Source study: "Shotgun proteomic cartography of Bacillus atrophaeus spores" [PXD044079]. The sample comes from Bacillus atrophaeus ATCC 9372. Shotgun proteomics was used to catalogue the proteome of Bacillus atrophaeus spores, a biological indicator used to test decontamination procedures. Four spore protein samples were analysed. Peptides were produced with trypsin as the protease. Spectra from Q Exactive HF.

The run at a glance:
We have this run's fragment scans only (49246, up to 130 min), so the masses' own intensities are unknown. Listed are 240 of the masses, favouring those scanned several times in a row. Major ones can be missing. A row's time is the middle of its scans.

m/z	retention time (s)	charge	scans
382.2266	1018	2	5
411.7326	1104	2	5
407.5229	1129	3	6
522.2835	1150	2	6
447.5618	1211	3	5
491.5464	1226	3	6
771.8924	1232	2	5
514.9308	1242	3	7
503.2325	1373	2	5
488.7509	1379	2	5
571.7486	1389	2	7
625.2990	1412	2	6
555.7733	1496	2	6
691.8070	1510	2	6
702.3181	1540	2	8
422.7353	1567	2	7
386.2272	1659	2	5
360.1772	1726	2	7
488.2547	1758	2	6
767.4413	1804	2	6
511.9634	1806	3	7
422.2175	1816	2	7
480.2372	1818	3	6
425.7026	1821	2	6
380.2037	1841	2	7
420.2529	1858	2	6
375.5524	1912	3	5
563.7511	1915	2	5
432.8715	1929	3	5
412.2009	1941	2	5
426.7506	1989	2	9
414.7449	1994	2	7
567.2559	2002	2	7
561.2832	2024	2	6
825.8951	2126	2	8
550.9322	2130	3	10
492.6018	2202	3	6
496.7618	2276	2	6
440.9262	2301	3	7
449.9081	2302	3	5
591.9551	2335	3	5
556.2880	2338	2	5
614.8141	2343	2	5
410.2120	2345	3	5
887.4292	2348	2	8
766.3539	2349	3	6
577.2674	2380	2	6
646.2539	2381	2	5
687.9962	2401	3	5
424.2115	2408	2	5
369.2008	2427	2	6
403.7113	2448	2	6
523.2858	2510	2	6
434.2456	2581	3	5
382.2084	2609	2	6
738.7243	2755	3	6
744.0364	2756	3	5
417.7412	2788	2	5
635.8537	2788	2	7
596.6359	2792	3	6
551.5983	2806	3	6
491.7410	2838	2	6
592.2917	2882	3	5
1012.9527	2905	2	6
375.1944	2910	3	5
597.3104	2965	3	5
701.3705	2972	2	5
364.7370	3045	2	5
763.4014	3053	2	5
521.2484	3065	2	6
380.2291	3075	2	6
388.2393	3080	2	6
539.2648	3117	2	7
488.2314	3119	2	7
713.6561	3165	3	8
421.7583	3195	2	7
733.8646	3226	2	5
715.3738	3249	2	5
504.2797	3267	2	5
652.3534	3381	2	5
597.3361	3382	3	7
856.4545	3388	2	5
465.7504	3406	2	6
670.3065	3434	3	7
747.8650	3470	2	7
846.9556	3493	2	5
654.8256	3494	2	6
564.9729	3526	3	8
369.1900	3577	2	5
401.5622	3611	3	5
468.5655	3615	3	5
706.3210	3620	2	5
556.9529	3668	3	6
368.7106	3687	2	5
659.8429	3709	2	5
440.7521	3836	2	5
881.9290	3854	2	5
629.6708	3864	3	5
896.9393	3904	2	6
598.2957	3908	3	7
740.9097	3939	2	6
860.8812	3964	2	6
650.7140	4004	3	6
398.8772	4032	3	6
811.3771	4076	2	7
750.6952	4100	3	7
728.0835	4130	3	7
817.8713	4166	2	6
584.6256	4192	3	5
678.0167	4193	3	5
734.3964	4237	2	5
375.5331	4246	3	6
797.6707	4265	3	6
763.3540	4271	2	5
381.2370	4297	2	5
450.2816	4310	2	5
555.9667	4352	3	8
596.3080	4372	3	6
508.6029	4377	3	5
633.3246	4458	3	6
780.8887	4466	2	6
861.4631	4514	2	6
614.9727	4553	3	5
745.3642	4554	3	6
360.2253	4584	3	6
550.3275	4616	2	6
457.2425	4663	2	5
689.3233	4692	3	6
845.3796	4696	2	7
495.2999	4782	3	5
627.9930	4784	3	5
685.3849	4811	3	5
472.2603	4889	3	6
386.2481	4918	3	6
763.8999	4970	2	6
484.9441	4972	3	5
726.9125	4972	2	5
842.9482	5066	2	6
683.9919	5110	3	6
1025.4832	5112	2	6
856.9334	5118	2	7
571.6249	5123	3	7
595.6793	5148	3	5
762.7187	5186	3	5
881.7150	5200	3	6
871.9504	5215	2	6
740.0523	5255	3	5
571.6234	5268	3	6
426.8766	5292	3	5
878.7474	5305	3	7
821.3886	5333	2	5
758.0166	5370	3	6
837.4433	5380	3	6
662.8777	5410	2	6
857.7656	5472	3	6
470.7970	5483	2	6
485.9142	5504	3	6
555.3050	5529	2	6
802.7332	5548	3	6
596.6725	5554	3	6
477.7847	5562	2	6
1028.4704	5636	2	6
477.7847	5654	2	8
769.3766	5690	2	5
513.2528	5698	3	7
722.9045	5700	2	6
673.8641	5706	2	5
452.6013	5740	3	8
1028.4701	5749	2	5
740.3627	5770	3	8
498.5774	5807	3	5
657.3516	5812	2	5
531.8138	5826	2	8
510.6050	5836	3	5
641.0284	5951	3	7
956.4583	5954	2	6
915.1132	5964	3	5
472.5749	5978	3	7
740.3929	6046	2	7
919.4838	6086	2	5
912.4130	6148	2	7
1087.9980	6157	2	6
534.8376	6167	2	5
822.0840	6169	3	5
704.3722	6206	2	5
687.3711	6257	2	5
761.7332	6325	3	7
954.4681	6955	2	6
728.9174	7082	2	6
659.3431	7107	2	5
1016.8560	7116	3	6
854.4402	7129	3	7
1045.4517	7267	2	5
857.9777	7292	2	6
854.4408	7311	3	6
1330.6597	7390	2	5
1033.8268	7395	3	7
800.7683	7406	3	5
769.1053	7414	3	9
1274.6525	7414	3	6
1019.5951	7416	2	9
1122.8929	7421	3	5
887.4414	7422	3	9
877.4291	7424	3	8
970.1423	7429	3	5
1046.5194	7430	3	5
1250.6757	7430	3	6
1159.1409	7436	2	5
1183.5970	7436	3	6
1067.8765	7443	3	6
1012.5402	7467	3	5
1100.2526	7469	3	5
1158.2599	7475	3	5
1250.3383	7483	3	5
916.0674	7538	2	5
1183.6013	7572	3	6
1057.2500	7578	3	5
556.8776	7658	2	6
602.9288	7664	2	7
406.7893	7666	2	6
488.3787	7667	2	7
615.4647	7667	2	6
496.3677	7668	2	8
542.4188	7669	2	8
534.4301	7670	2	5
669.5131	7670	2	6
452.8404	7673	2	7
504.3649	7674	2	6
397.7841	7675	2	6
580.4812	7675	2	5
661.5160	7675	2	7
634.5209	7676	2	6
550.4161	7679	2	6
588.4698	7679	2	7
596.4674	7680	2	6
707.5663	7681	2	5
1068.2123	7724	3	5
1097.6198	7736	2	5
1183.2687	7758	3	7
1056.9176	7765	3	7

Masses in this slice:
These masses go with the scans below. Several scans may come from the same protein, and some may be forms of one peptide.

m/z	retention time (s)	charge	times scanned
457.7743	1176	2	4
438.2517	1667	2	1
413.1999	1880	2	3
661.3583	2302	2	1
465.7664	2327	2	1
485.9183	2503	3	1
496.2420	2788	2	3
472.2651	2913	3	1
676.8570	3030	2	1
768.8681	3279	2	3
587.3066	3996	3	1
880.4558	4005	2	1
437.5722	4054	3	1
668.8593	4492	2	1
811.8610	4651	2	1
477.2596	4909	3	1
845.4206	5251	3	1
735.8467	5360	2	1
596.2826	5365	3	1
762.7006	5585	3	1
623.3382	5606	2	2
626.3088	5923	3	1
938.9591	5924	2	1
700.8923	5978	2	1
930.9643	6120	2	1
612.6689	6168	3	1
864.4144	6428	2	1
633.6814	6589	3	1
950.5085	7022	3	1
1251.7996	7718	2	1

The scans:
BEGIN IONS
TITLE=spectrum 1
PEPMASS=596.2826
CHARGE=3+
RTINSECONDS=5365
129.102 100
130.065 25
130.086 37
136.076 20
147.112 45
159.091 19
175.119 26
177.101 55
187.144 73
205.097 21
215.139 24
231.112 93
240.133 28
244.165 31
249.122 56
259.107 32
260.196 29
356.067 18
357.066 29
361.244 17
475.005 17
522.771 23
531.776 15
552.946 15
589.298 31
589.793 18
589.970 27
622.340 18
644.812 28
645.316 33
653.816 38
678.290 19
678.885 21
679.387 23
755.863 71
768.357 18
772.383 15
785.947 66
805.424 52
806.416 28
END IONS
Best candidate: EFGFEDEKGSNWTLK
How sure: 0.99
Source protein: RNase H type-1 domain-containing protein (BATR1942_08835, A0ABM5LY99)
What each peak is: y1-H2O (129.102), y1-NH3 (130.086), y1 (147.112), Imm-W (159.091), a2 (249.122), b2-H2O (259.107), y2 (260.196), y3 (361.244), y9-H2O 2+ (522.771), y9 2+ (531.776), y10 2+ (589.298), y11-H2O 2+ (644.812), y11-H2O 2+ iso1 (645.316), y11 2+ (653.816), y13 2+ (755.863), y7 (805.424)

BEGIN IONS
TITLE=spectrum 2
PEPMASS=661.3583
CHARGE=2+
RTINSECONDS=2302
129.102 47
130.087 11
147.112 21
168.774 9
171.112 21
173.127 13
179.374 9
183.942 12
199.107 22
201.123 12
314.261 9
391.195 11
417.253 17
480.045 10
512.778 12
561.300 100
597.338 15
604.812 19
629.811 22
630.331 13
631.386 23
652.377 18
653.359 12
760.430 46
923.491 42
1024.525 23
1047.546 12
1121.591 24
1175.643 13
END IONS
Best candidate: LSPTYETINRK
How sure: 0.99
Source protein: RNase H type-1 domain-containing protein (BATR1942_08835, A0ABM5LY99)
What each peak is: y1-H2O (129.102), y1-NH3 (130.087), y1 (147.112), int PT-CO (171.112), a2 (173.127), int PT (199.107), b2 (201.123), y3 (417.253), y8 2+ (512.778), y9 2+ (561.300), y10 2+ (604.812), y5 (631.386), y6 (760.430), y7 (923.491), y9 (1121.591)

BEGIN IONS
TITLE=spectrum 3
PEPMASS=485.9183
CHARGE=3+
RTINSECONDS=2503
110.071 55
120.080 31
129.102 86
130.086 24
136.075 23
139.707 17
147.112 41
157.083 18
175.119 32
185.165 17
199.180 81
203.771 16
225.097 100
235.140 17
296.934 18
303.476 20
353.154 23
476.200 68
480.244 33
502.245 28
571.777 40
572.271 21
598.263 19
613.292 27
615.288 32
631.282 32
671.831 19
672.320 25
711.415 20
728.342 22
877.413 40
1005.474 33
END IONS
Best candidate: ILSHQFVESHMK
How sure: 0.99
Source protein: RNase H type-1 domain-containing protein (BATR1942_08835, A0ABM5LY99)
What each peak is: Imm-H (110.071), Imm-F (120.080), y1-H2O (129.102), y1-NH3 (130.086), y1 (147.112), a2 (199.180), int SH (225.097), int SHQ (353.154), parent-NH3 3+ (480.244), y4 (502.245), y9 2+ (571.777), y10 2+ (615.288), y5 (631.282), y11 2+ (671.831), y7 (877.413), y8 (1005.474)

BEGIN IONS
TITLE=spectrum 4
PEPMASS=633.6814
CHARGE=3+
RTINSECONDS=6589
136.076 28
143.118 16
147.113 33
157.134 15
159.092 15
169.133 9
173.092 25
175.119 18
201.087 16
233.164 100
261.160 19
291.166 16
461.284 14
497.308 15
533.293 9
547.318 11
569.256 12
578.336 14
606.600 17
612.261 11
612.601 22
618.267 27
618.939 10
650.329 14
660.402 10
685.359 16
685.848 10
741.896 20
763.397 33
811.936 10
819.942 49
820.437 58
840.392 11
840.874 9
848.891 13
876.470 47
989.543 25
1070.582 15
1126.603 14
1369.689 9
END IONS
Best candidate: FIGVLNEHILTELEGSK
How sure: 0.99
Source protein: Cyclic-di-AMP phosphodiesterase (BATR1942_18350, A0ABM5M329)
What each peak is: y1 (147.113), a2 (233.164), b2 (261.160), y3 (291.166), y5 (533.293), y12 2+ (685.359), y13 2+ (741.896), y7 (763.397), y15 2+ (819.942), y15 2+ iso1 (820.437), y8 (876.470), y9 (989.543), y10 (1126.603), y12 (1369.689)

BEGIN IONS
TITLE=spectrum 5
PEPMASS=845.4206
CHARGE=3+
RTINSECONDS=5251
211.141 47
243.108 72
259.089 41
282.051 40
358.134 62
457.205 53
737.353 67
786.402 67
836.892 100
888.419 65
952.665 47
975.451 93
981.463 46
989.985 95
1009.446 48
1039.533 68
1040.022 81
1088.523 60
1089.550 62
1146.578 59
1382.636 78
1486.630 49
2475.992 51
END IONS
Best candidate: NGADVVVNYSGNEAKANEVVDEIK
How sure: 0.60
Source protein: 3-oxoacyl-[acyl-carrier-protein] reductase (BATR1942_05750, A0ABN3Z7Z1), if the peptide is right
What each peak is: b3 (243.108), b4 (358.134), b5 (457.205), y18-NH3 2+ (981.463), y18 2+ (989.985), y19 2+ (1039.533), y21 2+ (1146.578)

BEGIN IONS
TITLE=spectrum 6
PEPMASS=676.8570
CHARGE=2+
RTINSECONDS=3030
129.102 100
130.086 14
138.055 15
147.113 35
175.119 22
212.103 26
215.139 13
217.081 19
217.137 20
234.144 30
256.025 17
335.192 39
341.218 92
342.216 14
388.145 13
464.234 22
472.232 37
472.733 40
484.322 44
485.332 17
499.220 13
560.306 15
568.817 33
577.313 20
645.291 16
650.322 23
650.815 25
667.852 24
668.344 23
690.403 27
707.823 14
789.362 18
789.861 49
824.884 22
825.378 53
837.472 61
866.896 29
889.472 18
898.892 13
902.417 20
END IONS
Best candidate: TDGNKFLIETSK
How sure: 0.99
Source protein: FAD-dependent disulfide oxidoreductase (BATR1942_09355, A0ABN3ZC93)
What each peak is: y1-H2O (129.102), y1-NH3 (130.086), y1 (147.113), b2 (217.081), y2 (234.144), y3 (335.192), b4 (388.145), y4 (464.234), y10-NH3 2+ (560.306), y10 2+ (568.817), y5 (577.313), b6-H2O (645.291), parent-H2O 2+ (667.852), parent-NH3 2+ (668.344), y6 (690.403), y7 (837.472), b8 (889.472)

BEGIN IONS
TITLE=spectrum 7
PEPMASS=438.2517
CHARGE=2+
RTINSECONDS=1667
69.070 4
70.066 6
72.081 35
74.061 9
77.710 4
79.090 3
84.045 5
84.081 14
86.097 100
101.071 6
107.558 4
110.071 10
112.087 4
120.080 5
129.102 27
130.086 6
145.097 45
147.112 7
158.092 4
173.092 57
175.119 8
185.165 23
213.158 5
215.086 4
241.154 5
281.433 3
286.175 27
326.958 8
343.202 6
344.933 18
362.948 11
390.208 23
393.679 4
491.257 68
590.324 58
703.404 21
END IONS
Best candidate: TAIVTGASR
How sure: 0.99
Source protein: 3-oxoacyl-[acyl-carrier-protein] reductase (BATR1942_05750, A0ABN3Z7Z1)
What each peak is: Imm-V (72.081), a1 (74.061), Imm-L/I (86.097), Imm-R-NH3 (112.087), a2 (145.097), y1-NH3 (158.092), b2 (173.092), y1 (175.119), int IV-CO (185.165), int IV (213.158), b3 (286.175), y7-H2O 2+ (343.202), y4 (390.208), y5 (491.257), y6 (590.324), y7 (703.404)

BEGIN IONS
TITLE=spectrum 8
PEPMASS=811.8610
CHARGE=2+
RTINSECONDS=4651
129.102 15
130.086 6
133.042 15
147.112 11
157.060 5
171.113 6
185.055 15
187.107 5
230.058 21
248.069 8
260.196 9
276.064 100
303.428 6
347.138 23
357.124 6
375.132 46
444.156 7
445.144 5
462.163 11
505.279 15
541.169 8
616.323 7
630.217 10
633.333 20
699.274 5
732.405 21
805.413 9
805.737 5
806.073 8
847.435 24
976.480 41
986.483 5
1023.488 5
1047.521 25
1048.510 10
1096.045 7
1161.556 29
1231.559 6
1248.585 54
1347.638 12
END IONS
Best candidate: C[Carbamidomethyl]DVSNAEDVQNMIK
How sure: 0.99
Source protein: 3-oxoacyl-[acyl-carrier-protein] reductase (BATR1942_05750, A0ABN3Z7Z1)
What each peak is: y1-H2O (129.102), y1-NH3 (130.086), a1 (133.042), y1 (147.112), int VS (187.107), a2 (248.069), y2 (260.196), b2 (276.064), a3 (347.138), b3-H2O (357.124), b3 (375.132), b4-H2O (444.156), b4 (462.163), y4 (505.279), b6-NH3 (630.217), y5 (633.333), y6 (732.405), y7 (847.435), y8 (976.480), y9 (1047.521), y10 (1161.556), y11-NH3 (1231.559), y11 (1248.585)

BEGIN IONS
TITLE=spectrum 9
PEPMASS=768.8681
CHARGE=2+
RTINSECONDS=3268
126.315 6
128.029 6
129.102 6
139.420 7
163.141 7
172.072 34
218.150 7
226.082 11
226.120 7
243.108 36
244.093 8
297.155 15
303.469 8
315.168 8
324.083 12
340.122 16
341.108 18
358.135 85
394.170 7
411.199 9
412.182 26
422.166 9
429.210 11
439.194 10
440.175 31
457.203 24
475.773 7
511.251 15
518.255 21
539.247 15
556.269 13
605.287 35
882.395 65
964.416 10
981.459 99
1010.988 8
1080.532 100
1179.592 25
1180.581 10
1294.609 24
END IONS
Best candidate: NGADVVVNYSGNEAK
How sure: 0.99
Source protein: 3-oxoacyl-[acyl-carrier-protein] reductase (BATR1942_05750, A0ABN3Z7Z1)
What each peak is: y1-H2O (129.102), b2 (172.072), y2 (218.150), b3-NH3 (226.082), b3 (243.108), int NE (244.093), b4-H2O (340.122), b4-NH3 (341.108), b4 (358.135), int NYSG (422.166), a5 (429.210), b5-H2O (439.194), b5-NH3 (440.175), b5 (457.203), y5 (518.255), b6-NH3 (539.247), b6 (556.269), y6 (605.287), y8 (882.395), y9 (981.459), y10 (1080.532), y11 (1179.592), y12 (1294.609)

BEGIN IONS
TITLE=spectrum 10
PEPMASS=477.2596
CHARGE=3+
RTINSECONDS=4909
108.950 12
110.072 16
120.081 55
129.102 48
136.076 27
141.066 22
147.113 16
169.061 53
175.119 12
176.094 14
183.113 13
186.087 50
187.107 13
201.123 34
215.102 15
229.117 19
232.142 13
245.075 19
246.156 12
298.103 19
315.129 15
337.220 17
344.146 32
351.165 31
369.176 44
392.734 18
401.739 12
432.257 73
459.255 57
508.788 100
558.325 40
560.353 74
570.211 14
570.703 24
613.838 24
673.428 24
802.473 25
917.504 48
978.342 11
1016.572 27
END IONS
Best candidate: ANEVVDEIKSLGR
How sure: 0.99
Source protein: 3-oxoacyl-[acyl-carrier-protein] reductase (BATR1942_05750, A0ABN3Z7Z1)
What each peak is: b2-NH3 (169.061), y1 (175.119), int SL-H2O (183.113), b2 (186.087), int VD-CO (187.107), int SL (201.123), int VD (215.102), int EV (229.117), y2 (232.142), int DE (245.075), b3-NH3 (298.103), b3 (315.129), y6 2+ (337.220), int VDE (344.146), y7-H2O 2+ (392.734), y7 2+ (401.739), y4 (432.257), y8 2+ (459.255), y9 2+ (508.788), y10 2+ (558.325), y5 (560.353), y11-H2O 2+ (613.838), y6 (673.428), y7 (802.473), y8 (917.504), y9 (1016.572)

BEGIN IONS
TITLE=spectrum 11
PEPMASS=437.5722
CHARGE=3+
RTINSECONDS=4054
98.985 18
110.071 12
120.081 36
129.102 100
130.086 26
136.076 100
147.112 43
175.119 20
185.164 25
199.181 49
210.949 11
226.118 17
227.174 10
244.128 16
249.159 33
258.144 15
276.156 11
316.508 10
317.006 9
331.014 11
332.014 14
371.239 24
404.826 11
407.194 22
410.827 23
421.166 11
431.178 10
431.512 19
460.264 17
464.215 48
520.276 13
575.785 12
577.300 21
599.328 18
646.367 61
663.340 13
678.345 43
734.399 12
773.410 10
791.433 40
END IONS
Best candidate: LYDKLTIGMEK
How sure: 0.99
Source protein: Monovalent cation/H+ antiporter subunit A (BATR1942_13650, A0ABM5M0G2)
What each peak is: y1-H2O (129.102), y1-NH3 (130.086), Imm-Y (136.076), y1 (147.112), int DK (244.128), a2 (249.159), y2-H2O (258.144), y2 (276.156), y3 (407.194), y8 2+ (460.264), y4 (464.215), b4 (520.276), y5 (577.300), y6 (678.345), b6 (734.399), y7-H2O (773.410), y7 (791.433)

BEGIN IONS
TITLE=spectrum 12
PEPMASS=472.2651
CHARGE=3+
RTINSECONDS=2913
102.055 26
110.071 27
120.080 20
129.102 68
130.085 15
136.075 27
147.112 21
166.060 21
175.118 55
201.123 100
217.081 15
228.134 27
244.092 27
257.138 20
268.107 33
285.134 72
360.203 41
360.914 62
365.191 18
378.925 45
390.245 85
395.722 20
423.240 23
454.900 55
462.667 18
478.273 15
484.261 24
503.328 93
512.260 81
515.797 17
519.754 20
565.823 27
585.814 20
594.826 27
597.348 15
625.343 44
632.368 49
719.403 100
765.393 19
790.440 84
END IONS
Best candidate: FHGGLIASEISKR
How sure: 0.99
Source protein: FAD-dependent disulfide oxidoreductase (BATR1942_09355, A0ABN3ZC93)
What each peak is: Imm-E (102.055), Imm-H (110.071), Imm-F (120.080), y1 (175.118), int IS (201.123), int SE (217.081), int GGL (228.134), a2 (257.138), b2 (285.134), y6 2+ (360.203), int HGGL (365.191), y3 (390.245), y7 2+ (395.722), y12 3+ (423.240), a5 (484.261), y4 (503.328), b5 (512.260), y11 2+ (565.823), a6 (597.348), b6 (625.343), y5 (632.368), y6 (719.403), b8-H2O (765.393), y7 (790.440)

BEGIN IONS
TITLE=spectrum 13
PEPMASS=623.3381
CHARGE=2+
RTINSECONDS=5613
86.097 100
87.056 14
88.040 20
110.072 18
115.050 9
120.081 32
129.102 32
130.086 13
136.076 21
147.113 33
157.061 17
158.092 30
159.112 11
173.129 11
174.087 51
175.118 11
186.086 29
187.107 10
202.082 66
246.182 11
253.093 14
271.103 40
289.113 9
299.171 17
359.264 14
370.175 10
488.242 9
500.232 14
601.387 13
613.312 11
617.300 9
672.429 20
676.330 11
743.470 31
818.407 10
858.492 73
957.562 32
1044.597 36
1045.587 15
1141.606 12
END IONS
Best candidate: NSSVDAALELVK
How sure: 0.99
Source protein: FAD-dependent disulfide oxidoreductase (BATR1942_09355, A0ABN3ZC93)
What each peak is: Imm-L/I (86.097), a1 (87.056), Imm-D (88.040), y1-H2O (129.102), y1-NH3 (130.086), y1 (147.113), int SV-CO (159.112), a2 (174.087), int SV (187.107), b2 (202.082), y2 (246.182), b3-H2O (271.103), b3 (289.113), y3 (359.264), b4-H2O (370.175), y5 (601.387), y6 (672.429), y7 (743.470), y8 (858.492), y9 (957.562), y10 (1044.597)

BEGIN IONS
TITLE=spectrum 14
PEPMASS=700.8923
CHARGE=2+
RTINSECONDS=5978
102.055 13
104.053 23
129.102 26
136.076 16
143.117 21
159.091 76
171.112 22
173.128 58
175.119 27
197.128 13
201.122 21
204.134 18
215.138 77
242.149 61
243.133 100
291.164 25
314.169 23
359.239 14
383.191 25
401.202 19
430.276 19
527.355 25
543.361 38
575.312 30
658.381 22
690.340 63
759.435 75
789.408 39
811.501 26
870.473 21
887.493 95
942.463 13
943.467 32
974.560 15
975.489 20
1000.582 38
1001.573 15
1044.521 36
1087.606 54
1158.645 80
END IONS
Best candidate: IEASLQTDLAALR
How sure: 0.99
Source protein: Membrane endopeptidase (BATR1942_10750, A0ABM5LYW7)
What each peak is: Imm-E (102.055), int SL-CO (173.128), y1 (175.119), int SL (201.122), a2 (215.138), int LQ (242.149), b2 (243.133), b3 (314.169), y3 (359.239), b4-H2O (383.191), b4 (401.202), y4 (430.276), y5 (543.361), y6 (658.381), y7 (759.435), y8-NH3 (870.473), y8 (887.493), y9 (1000.582), y10 (1087.606), y11 (1158.645)

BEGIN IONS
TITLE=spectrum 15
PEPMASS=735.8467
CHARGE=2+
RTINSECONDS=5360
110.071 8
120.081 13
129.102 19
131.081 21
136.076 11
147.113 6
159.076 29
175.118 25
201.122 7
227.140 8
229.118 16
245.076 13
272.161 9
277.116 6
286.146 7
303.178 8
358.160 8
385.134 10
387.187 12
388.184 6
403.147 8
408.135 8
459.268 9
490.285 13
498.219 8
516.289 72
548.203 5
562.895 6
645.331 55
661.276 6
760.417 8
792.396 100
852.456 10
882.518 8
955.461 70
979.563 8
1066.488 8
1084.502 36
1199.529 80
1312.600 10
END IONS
Best candidate: SAIDEYFEGGVQR
How sure: 0.99
Source protein: Cyclic-di-AMP phosphodiesterase (BATR1942_18350, A0ABM5M329)
What each peak is: Imm-F (120.081), a2 (131.081), Imm-Y (136.076), b2 (159.076), y1 (175.118), int ID-CO (201.122), int ID (229.118), int DE (245.076), b3 (272.161), int FE (277.116), y2-NH3 (286.146), y2 (303.178), int IDE (358.160), b4 (387.187), y7-NH3 2+ (388.184), y4 (459.268), b5-H2O (498.219), y5 (516.289), y6 (645.331), b6-H2O (661.276), y7 (792.396), y8 (955.461), y9-H2O (1066.488), y9 (1084.502), y10 (1199.529), y11 (1312.600)

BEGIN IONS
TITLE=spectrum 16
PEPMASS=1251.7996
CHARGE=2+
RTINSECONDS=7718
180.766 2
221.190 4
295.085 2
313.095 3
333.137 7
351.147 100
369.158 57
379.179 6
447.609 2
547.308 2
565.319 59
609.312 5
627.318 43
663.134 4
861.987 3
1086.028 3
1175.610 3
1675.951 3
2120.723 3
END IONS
Best candidate: no reliable match

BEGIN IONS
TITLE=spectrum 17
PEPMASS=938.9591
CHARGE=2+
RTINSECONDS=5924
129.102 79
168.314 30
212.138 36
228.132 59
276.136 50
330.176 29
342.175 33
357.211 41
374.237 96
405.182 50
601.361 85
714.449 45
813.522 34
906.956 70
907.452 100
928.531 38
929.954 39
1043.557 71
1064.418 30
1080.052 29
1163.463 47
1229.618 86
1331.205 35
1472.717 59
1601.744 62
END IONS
Best candidate: M[Oxidation]KENEWDDVININLK
How sure: 0.99
Source protein: 3-oxoacyl-[acyl-carrier-protein] reductase (BATR1942_05750, A0ABN3Z7Z1)
What each peak is: y1-H2O (129.102), b2-CH4SO (212.138), int IN (228.132), b2 (276.136), int NIN (342.175), y3-NH3 (357.211), y3 (374.237), b3 (405.182), y5 (601.361), y6 (714.449), y7 (813.522), parent-CH4SO 2+ (906.956), parent-CH4SO 2+ iso1 (907.452), y8 (928.531), parent-H2O 2+ (929.954), y9 (1043.557), b8 (1064.418), b9 (1163.463), y12 (1472.717)

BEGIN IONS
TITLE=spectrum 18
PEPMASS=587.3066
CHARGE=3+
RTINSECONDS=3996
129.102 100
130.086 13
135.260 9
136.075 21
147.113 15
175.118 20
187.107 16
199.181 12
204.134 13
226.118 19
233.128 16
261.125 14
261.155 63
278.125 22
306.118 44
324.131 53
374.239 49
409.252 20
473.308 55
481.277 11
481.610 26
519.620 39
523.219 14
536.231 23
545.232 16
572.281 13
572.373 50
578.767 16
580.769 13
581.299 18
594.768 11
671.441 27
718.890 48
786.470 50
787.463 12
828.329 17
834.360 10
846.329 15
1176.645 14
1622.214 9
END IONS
Best candidate: EGHPYFDKDVVVIGGK
How sure: 0.99
Source protein: FAD-dependent disulfide oxidoreductase (BATR1942_09355, A0ABN3ZC93)
What each peak is: y1-H2O (129.102), y1-NH3 (130.086), Imm-Y (136.075), y1 (147.113), y2-NH3 (187.107), y2 (204.134), y3 (261.155), b3-H2O (306.118), b3 (324.131), y4 (374.239), y5 (473.308), int PYFD (523.219), b9-H2O 2+ (536.231), b9 2+ (545.232), y6 (572.373), parent-H2O 3+ (581.299), b10 2+ (594.768), y7 (671.441), y13 2+ (718.890), y8 (786.470), b7-H2O (828.329), b7 (846.329), y11 (1176.645)

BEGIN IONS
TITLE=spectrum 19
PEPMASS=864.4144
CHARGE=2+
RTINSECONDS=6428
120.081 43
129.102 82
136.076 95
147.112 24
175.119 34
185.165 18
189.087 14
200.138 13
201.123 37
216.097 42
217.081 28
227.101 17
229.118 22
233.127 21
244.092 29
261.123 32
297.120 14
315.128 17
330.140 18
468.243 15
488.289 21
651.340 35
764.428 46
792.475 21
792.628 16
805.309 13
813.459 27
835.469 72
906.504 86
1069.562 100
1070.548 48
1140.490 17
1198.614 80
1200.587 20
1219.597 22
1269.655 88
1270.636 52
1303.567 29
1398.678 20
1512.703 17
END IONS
Best candidate: TNNEAEYAALYEALR
How sure: 0.99
Source protein: RNase H type-1 domain-containing protein (BATR1942_08835, A0ABM5LY99)
What each peak is: Imm-Y (136.076), y1 (175.119), b2 (216.097), int NE (244.092), int NEA-H2O (297.120), int NEA (315.128), b3 (330.140), y4 (488.289), y5 (651.340), y6 (764.428), b7-NH3 (805.309), y7 (835.469), y8 (906.504), y9 (1069.562), y10 (1198.614), y11 (1269.655), y12 (1398.678), y13 (1512.703)

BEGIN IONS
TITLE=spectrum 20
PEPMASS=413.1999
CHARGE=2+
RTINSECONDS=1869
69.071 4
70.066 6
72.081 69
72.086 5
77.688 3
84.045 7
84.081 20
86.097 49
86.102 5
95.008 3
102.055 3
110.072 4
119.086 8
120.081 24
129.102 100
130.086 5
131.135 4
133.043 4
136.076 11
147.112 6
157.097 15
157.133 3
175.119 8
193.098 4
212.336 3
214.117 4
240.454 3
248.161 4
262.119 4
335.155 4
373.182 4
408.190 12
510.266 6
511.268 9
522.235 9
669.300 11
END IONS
Best candidate: GVFNC[Carbamidomethyl]TK
How sure: 0.99
Source protein: 3-oxoacyl-[acyl-carrier-protein] reductase (BATR1942_05750, A0ABN3Z7Z1)
What each peak is: Imm-V (72.081), Imm-K-NH3 (84.081), Imm-F (120.081), a2 (129.102), y1-NH3 (130.086), Imm-C(cam) (133.043), y1 (147.112), b2 (157.097), y2 (248.161), int FN (262.119), y5 2+ (335.155), y3 (408.190), y4 (522.235), y5 (669.300)

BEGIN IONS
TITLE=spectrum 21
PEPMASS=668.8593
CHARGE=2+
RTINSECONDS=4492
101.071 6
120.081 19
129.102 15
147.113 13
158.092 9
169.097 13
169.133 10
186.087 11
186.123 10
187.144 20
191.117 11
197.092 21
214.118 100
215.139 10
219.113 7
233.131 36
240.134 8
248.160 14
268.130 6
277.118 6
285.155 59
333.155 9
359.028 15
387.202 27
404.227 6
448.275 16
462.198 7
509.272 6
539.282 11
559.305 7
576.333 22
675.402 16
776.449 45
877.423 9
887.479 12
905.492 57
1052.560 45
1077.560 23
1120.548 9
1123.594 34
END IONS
Best candidate: VNAFETVQTVTK
How sure: 0.99
Source protein: FAD-dependent disulfide oxidoreductase (BATR1942_09355, A0ABN3ZC93)
What each peak is: Imm-Q (101.071), Imm-F (120.081), y1-H2O (129.102), y1 (147.113), int NA-CO (158.092), int NA (186.087), a2 (186.123), int AF-CO (191.117), b2-NH3 (197.092), b2 (214.118), int AF (219.113), y2 (248.160), b3-NH3 (268.130), int FE (277.118), b3 (285.155), int NAF (333.155), y4 (448.275), int NAFE (462.198), y5-NH3 (559.305), y5 (576.333), y6 (675.402), y7 (776.449), y8-H2O (887.479), y8 (905.492), y9 (1052.560), y10 (1123.594)

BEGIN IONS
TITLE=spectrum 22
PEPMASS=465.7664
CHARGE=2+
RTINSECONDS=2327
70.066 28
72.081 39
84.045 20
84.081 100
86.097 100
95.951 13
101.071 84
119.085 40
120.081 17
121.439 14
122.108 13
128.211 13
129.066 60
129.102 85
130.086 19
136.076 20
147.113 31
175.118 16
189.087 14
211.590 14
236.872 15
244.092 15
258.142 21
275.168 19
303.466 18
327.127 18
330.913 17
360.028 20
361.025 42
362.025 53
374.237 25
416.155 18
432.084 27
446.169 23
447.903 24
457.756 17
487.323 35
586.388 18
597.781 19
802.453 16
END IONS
Best candidate: GADTVLVQK
How sure: 0.99
Source protein: Cyclic-di-AMP phosphodiesterase (BATR1942_18350, A0ABM5M329)
What each peak is: Imm-V (72.081), Imm-Q-NH3 (84.045), Imm-K-NH3 (84.081), Imm-L/I (86.097), a2 (101.071), b2 (129.066), y1-H2O (129.102), y1-NH3 (130.086), y1 (147.113), b3 (244.092), y2-NH3 (258.142), y2 (275.168), b4-H2O (327.127), y3 (374.237), y4 (487.323), y5 (586.388), y7 (802.453)

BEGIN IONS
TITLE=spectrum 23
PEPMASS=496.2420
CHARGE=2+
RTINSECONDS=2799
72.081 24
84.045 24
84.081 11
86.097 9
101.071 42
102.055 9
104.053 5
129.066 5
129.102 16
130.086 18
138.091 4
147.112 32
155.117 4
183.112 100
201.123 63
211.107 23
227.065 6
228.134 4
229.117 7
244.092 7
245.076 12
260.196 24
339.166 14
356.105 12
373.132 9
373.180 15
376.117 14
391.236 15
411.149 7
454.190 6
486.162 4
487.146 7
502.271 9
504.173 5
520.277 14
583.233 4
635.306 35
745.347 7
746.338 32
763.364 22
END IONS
Best candidate: EVQDEMLK
How sure: 0.99
Source protein: 3-oxoacyl-[acyl-carrier-protein] reductase (BATR1942_05750, A0ABN3Z7Z1)
What each peak is: Imm-V (72.081), Imm-E-H2O (84.045), Imm-K-NH3 (84.081), Imm-L/I (86.097), Imm-Q (101.071), a1 (102.055), Imm-M (104.053), y1-H2O (129.102), y1-NH3 (130.086), y1 (147.112), a2 (201.123), b2-H2O (211.107), int DE-H2O (227.065), int VQ (228.134), b2 (229.117), int QD (244.092), int DE (245.076), y2 (260.196), b3-H2O (339.166), int QDE (373.132), y6-H2O 2+ (373.180), int DEM (376.117), y3 (391.236), b4-H2O (454.190), y4-H2O (502.271), int QDEM (504.173), y4 (520.277), b5-H2O (583.233), y5 (635.306), y6-H2O (745.347), y6-NH3 (746.338), y6 (763.364)

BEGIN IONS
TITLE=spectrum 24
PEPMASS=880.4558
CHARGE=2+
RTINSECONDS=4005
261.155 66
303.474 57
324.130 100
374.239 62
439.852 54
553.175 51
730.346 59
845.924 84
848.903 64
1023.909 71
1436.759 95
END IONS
The same neutral mass as scan 18, at another charge and at about the same time. Shared peaks include scan 18's b3, y3 and y4.
Best candidate: EGHPYFDKDVVVIGGK
How sure: 0.60
Source protein: FAD-dependent disulfide oxidoreductase (BATR1942_09355, A0ABN3ZC93), if the peptide is right
What each peak is: y3 (261.155), b3 (324.130), y4 (374.239), y13 (1436.759)

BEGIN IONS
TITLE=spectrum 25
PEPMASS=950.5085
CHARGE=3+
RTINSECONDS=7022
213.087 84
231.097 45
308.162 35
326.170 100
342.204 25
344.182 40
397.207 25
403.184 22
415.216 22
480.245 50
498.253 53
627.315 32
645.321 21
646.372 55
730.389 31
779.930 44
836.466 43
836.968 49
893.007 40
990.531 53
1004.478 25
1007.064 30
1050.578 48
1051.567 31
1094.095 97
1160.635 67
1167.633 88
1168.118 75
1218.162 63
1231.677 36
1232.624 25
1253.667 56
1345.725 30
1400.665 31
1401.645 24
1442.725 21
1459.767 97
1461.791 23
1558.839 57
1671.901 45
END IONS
Best candidate: ETIATFSSIDILVNNAGITKDNLLMR
How sure: 0.99
Source protein: 3-oxoacyl-[acyl-carrier-protein] reductase (BATR1942_05750, A0ABN3Z7Z1)
What each peak is: b2-H2O (213.087), b2 (231.097), b3-H2O (326.170), int IDI (342.204), b3 (344.182), b4-H2O (397.207), int SSID (403.184), b4 (415.216), b5-H2O (498.253), b6-H2O (645.321), y5 (646.372), y13 2+ (730.389), y14 2+ (779.930), y15 2+ (836.466), y15 2+ iso1 (836.968), y16 2+ (893.007), y8 (990.531), y18 2+ (1007.064), y19 2+ (1050.578), y20 2+ (1094.095), y10 (1160.635), y21 2+ (1167.633), y22 2+ (1218.162), y11 (1231.677), y23 2+ (1253.667), y12 (1345.725), y13 (1459.767), y14 (1558.839)

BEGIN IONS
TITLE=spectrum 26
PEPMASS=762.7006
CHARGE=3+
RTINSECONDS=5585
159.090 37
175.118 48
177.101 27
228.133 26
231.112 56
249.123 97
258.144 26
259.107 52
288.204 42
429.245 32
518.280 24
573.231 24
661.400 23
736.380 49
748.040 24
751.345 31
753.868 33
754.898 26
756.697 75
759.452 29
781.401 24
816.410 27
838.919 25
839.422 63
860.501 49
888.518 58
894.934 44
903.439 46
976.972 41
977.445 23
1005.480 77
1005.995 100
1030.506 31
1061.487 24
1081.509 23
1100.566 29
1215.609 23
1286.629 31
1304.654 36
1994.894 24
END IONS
Compared with scan 1, this peptide measures about 499.25 Da heavier. Shifted by that mass, divided by the ion's charge: scan 1's y2 to 759.452 (y6 here), y3 to 860.501 (y7 here), y7 to 1304.654 (y11 here), y9 2+ to 781.401 (y13 2+ here), y10 2+ to 838.919 (y14 2+ here).
Best candidate: EFGFEDEKGSNWTLKELEK
How sure: 0.99
Source protein: RNase H type-1 domain-containing protein (BATR1942_08835, A0ABM5LY99)
What each peak is: Imm-W (159.090), a2 (249.123), y2-H2O (258.144), b2-H2O (259.107), y4 (518.280), parent-H2O 3+ (756.697), y6 (759.452), y13 2+ (781.401), y14 2+ (838.919), y7 (860.501), y15-NH3 2+ (894.934), y15 2+ (903.439), y16 2+ (976.972), y17 2+ (1005.480), b18-H2O 2+ (1061.487), y11 (1304.654)

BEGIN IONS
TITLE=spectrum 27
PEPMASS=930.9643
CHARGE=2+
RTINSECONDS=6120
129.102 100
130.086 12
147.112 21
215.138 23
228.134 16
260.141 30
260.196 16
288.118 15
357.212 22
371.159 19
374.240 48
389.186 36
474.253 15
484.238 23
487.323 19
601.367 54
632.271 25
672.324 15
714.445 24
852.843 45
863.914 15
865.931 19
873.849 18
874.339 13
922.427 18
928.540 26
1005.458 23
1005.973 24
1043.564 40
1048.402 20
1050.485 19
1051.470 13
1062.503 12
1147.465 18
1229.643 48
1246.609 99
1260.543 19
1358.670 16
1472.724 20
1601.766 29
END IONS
Against scan 17, this peptide measures about 15.99 Da lighter. Shared peaks include that scan's y3, y5, y6, y8, y9 and y12. Shifted by that mass: scan 17's b2 to 260.141, b3 to 389.186, b9 to 1147.465.
Best candidate: MKENEWDDVININLK
How sure: 0.99
Source protein: 3-oxoacyl-[acyl-carrier-protein] reductase (BATR1942_05750, A0ABN3Z7Z1)
What each peak is: y1-H2O (129.102), y1-NH3 (130.086), y1 (147.112), int IN (228.134), b2 (260.141), y2 (260.196), y3-NH3 (357.212), y3 (374.240), b3 (389.186), y4 (487.323), y5 (601.367), b5 (632.271), y6 (714.445), parent-NH3 2+ (922.427), y8 (928.540), y9 (1043.564), b8 (1048.402), b9 (1147.465), y10 (1229.643), b10 (1260.543), y11 (1358.670), y12 (1472.724), y13 (1601.766)

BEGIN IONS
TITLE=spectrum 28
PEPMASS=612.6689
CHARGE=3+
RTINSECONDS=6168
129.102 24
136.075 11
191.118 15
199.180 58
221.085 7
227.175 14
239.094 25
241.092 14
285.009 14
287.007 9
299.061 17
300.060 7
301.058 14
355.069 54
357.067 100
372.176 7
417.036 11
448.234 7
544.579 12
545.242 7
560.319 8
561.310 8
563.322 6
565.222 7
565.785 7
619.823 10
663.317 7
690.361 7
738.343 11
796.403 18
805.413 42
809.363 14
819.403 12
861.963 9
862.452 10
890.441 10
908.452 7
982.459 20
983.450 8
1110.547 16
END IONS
Best candidate: LIEEIKKYEELWSR
How sure: 0.99
Source protein: Cyclic-di-AMP phosphodiesterase (BATR1942_18350, A0ABM5M329)
What each peak is: Imm-Y (136.075), a2 (199.180), b2 (227.175), int IEE (372.176), y3 (448.234), y4 (561.310), y9 2+ (619.823), y5 (690.361), y12-H2O 2+ (796.403), y12 2+ (805.413), y6 (819.403), y13 2+ (861.963), y7 (982.459), y8 (1110.547)

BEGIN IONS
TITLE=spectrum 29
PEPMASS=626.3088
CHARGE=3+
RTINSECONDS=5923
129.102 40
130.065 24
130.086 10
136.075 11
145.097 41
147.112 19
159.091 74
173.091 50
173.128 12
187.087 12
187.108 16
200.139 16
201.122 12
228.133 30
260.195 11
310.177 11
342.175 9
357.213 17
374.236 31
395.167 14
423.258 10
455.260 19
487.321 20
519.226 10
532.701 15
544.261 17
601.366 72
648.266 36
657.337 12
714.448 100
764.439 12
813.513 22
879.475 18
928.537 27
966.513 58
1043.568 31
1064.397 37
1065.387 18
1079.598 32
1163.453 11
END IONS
The same neutral mass as scan 17, at another charge and at about the same time. The peaks in common include that scan's b8, b9, y3, y5, y6, y7, y8 and y9.
Best candidate: M[Oxidation]KENEWDDVININLK
How sure: 0.99
Source protein: 3-oxoacyl-[acyl-carrier-protein] reductase (BATR1942_05750, A0ABN3Z7Z1)
What each peak is: y1-H2O (129.102), y1-NH3 (130.086), y1 (147.112), Imm-W (159.091), int IN-CO (200.139), int IN (228.133), y2 (260.195), int NIN (342.175), y3-NH3 (357.213), y3 (374.236), int ININ (455.260), y4 (487.321), b4 (519.226), b8 2+ (532.701), y5 (601.366), b5 (648.266), y6 (714.448), y7 (813.513), y8 (928.537), y9 (1043.568), b8 (1064.397), b9 (1163.453)
Probably co-isolated: TALSDIEVIYK, 2+, precursor 626.35. Ions: b2 (173.091), y2 (310.177), y3 (423.258), y7 (879.475), y8 (966.513), y9 (1079.598)

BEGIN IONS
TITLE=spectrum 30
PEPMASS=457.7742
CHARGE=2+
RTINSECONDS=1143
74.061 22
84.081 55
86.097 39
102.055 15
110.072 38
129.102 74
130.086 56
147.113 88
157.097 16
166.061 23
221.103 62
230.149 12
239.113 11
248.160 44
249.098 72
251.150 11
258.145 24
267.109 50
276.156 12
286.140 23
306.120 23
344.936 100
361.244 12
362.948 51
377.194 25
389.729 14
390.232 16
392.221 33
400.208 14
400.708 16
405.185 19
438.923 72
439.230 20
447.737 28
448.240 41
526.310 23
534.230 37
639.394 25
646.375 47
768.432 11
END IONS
Best candidate: KGRPSLEK
How sure: 0.65
Other contenders: GRNVVLEK (prob. 0.15)
Source protein: Regulatory protein DegR (BATR1942_08820, A0ABN3ZD81), if the peptide is right
What each peak is, assuming the first: Imm-K-NH3 (84.081), Imm-L/I (86.097), Imm-E (102.055), y1-H2O (129.102), y1-NH3 (130.086), y1 (147.113), y2-H2O (258.145), y2 (276.156), b5 (526.310), b6 (639.394), b7 (768.432)

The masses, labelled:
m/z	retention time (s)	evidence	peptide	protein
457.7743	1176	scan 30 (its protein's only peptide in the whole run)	KGRPSLEK (uncertain)	Regulatory protein DegR (A0ABN3ZD81), if the peptide is right (rests on one peptide)
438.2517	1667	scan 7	TAIVTGASR	3-oxoacyl-[acyl-carrier-protein] reductase (A0ABN3Z7Z1)
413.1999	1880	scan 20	GVFNC[Carbamidomethyl]TK	3-oxoacyl-[acyl-carrier-protein] reductase (A0ABN3Z7Z1)
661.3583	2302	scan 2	LSPTYETINRK	RNase H type-1 domain-containing protein (A0ABM5LY99)
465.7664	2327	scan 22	GADTVLVQK	Cyclic-di-AMP phosphodiesterase (A0ABM5M329)
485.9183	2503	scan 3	ILSHQFVESHMK	RNase H type-1 domain-containing protein (A0ABM5LY99)
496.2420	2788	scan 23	EVQDEMLK	3-oxoacyl-[acyl-carrier-protein] reductase (A0ABN3Z7Z1)
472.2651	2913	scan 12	FHGGLIASEISKR	FAD-dependent disulfide oxidoreductase (A0ABN3ZC93)
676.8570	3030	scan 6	TDGNKFLIETSK	FAD-dependent disulfide oxidoreductase (A0ABN3ZC93)
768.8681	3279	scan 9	NGADVVVNYSGNEAK	3-oxoacyl-[acyl-carrier-protein] reductase (A0ABN3Z7Z1)
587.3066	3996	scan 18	EGHPYFDKDVVVIGGK	FAD-dependent disulfide oxidoreductase (A0ABN3ZC93)
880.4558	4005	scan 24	EGHPYFDKDVVVIGGK (uncertain)	FAD-dependent disulfide oxidoreductase (A0ABN3ZC93), if the peptide is right
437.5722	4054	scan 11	LYDKLTIGMEK	Monovalent cation/H+ antiporter subunit A (A0ABM5M0G2)
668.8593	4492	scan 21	VNAFETVQTVTK	FAD-dependent disulfide oxidoreductase (A0ABN3ZC93)
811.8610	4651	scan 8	C[Carbamidomethyl]DVSNAEDVQNMIK	3-oxoacyl-[acyl-carrier-protein] reductase (A0ABN3Z7Z1)
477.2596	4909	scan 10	ANEVVDEIKSLGR	3-oxoacyl-[acyl-carrier-protein] reductase (A0ABN3Z7Z1)
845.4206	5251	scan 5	NGADVVVNYSGNEAKANEVVDEIK (uncertain)	3-oxoacyl-[acyl-carrier-protein] reductase (A0ABN3Z7Z1), if the peptide is right
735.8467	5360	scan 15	SAIDEYFEGGVQR	Cyclic-di-AMP phosphodiesterase (A0ABM5M329)
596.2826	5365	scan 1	EFGFEDEKGSNWTLK	RNase H type-1 domain-containing protein (A0ABM5LY99)
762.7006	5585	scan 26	EFGFEDEKGSNWTLKELEK	RNase H type-1 domain-containing protein (A0ABM5LY99)
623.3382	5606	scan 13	NSSVDAALELVK	FAD-dependent disulfide oxidoreductase (A0ABN3ZC93)
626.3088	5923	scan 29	M[Oxidation]KENEWDDVININLK	3-oxoacyl-[acyl-carrier-protein] reductase (A0ABN3Z7Z1)
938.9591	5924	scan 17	M[Oxidation]KENEWDDVININLK	3-oxoacyl-[acyl-carrier-protein] reductase (A0ABN3Z7Z1)
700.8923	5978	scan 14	IEASLQTDLAALR	Membrane endopeptidase (A0ABM5LYW7)
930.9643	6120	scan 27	MKENEWDDVININLK	3-oxoacyl-[acyl-carrier-protein] reductase (A0ABN3Z7Z1)
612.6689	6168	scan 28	LIEEIKKYEELWSR	Cyclic-di-AMP phosphodiesterase (A0ABM5M329)
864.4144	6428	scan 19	TNNEAEYAALYEALR	RNase H type-1 domain-containing protein (A0ABM5LY99)
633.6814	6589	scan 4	FIGVLNEHILTELEGSK	Cyclic-di-AMP phosphodiesterase (A0ABM5M329)
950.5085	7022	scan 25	ETIATFSSIDILVNNAGITKDNLLMR	3-oxoacyl-[acyl-carrier-protein] reductase (A0ABN3Z7Z1)
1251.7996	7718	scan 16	unknown	-

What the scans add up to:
- Scans 1, 2, 3, 19 and 26: 5 peptides of RNase H type-1 domain-containing protein (BATR1942_08835, A0ABM5LY99). These scans cover residues 45-63, 117-131, 183-193 and 205-216 of its 223 residues.
- Scans 4, 15, 22 and 28: 4 peptides of Cyclic-di-AMP phosphodiesterase (BATR1942_18350, A0ABM5M329). These scans cover residues 227-243, 386-399, 522-530 and 647-659 of its 659 residues.
- Scans 6, 12, 13, 18 and 21: 5 peptides of FAD-dependent disulfide oxidoreductase (BATR1942_09355, A0ABN3ZC93). These scans cover residues 91-114, 151-178 and 309-321 of its 324 residues. Scan 24 may belong here too.
- Scans 7, 8, 9, 10, 17, 20, 23, 25, 27 and 29: 8 peptides of 3-oxoacyl-[acyl-carrier-protein] reductase (BATR1942_05750, A0ABN3Z7Z1). These scans cover residues 6-14, 27-54, 61-122 and 198-205 of its 246 residues. Scan 5 may belong here too.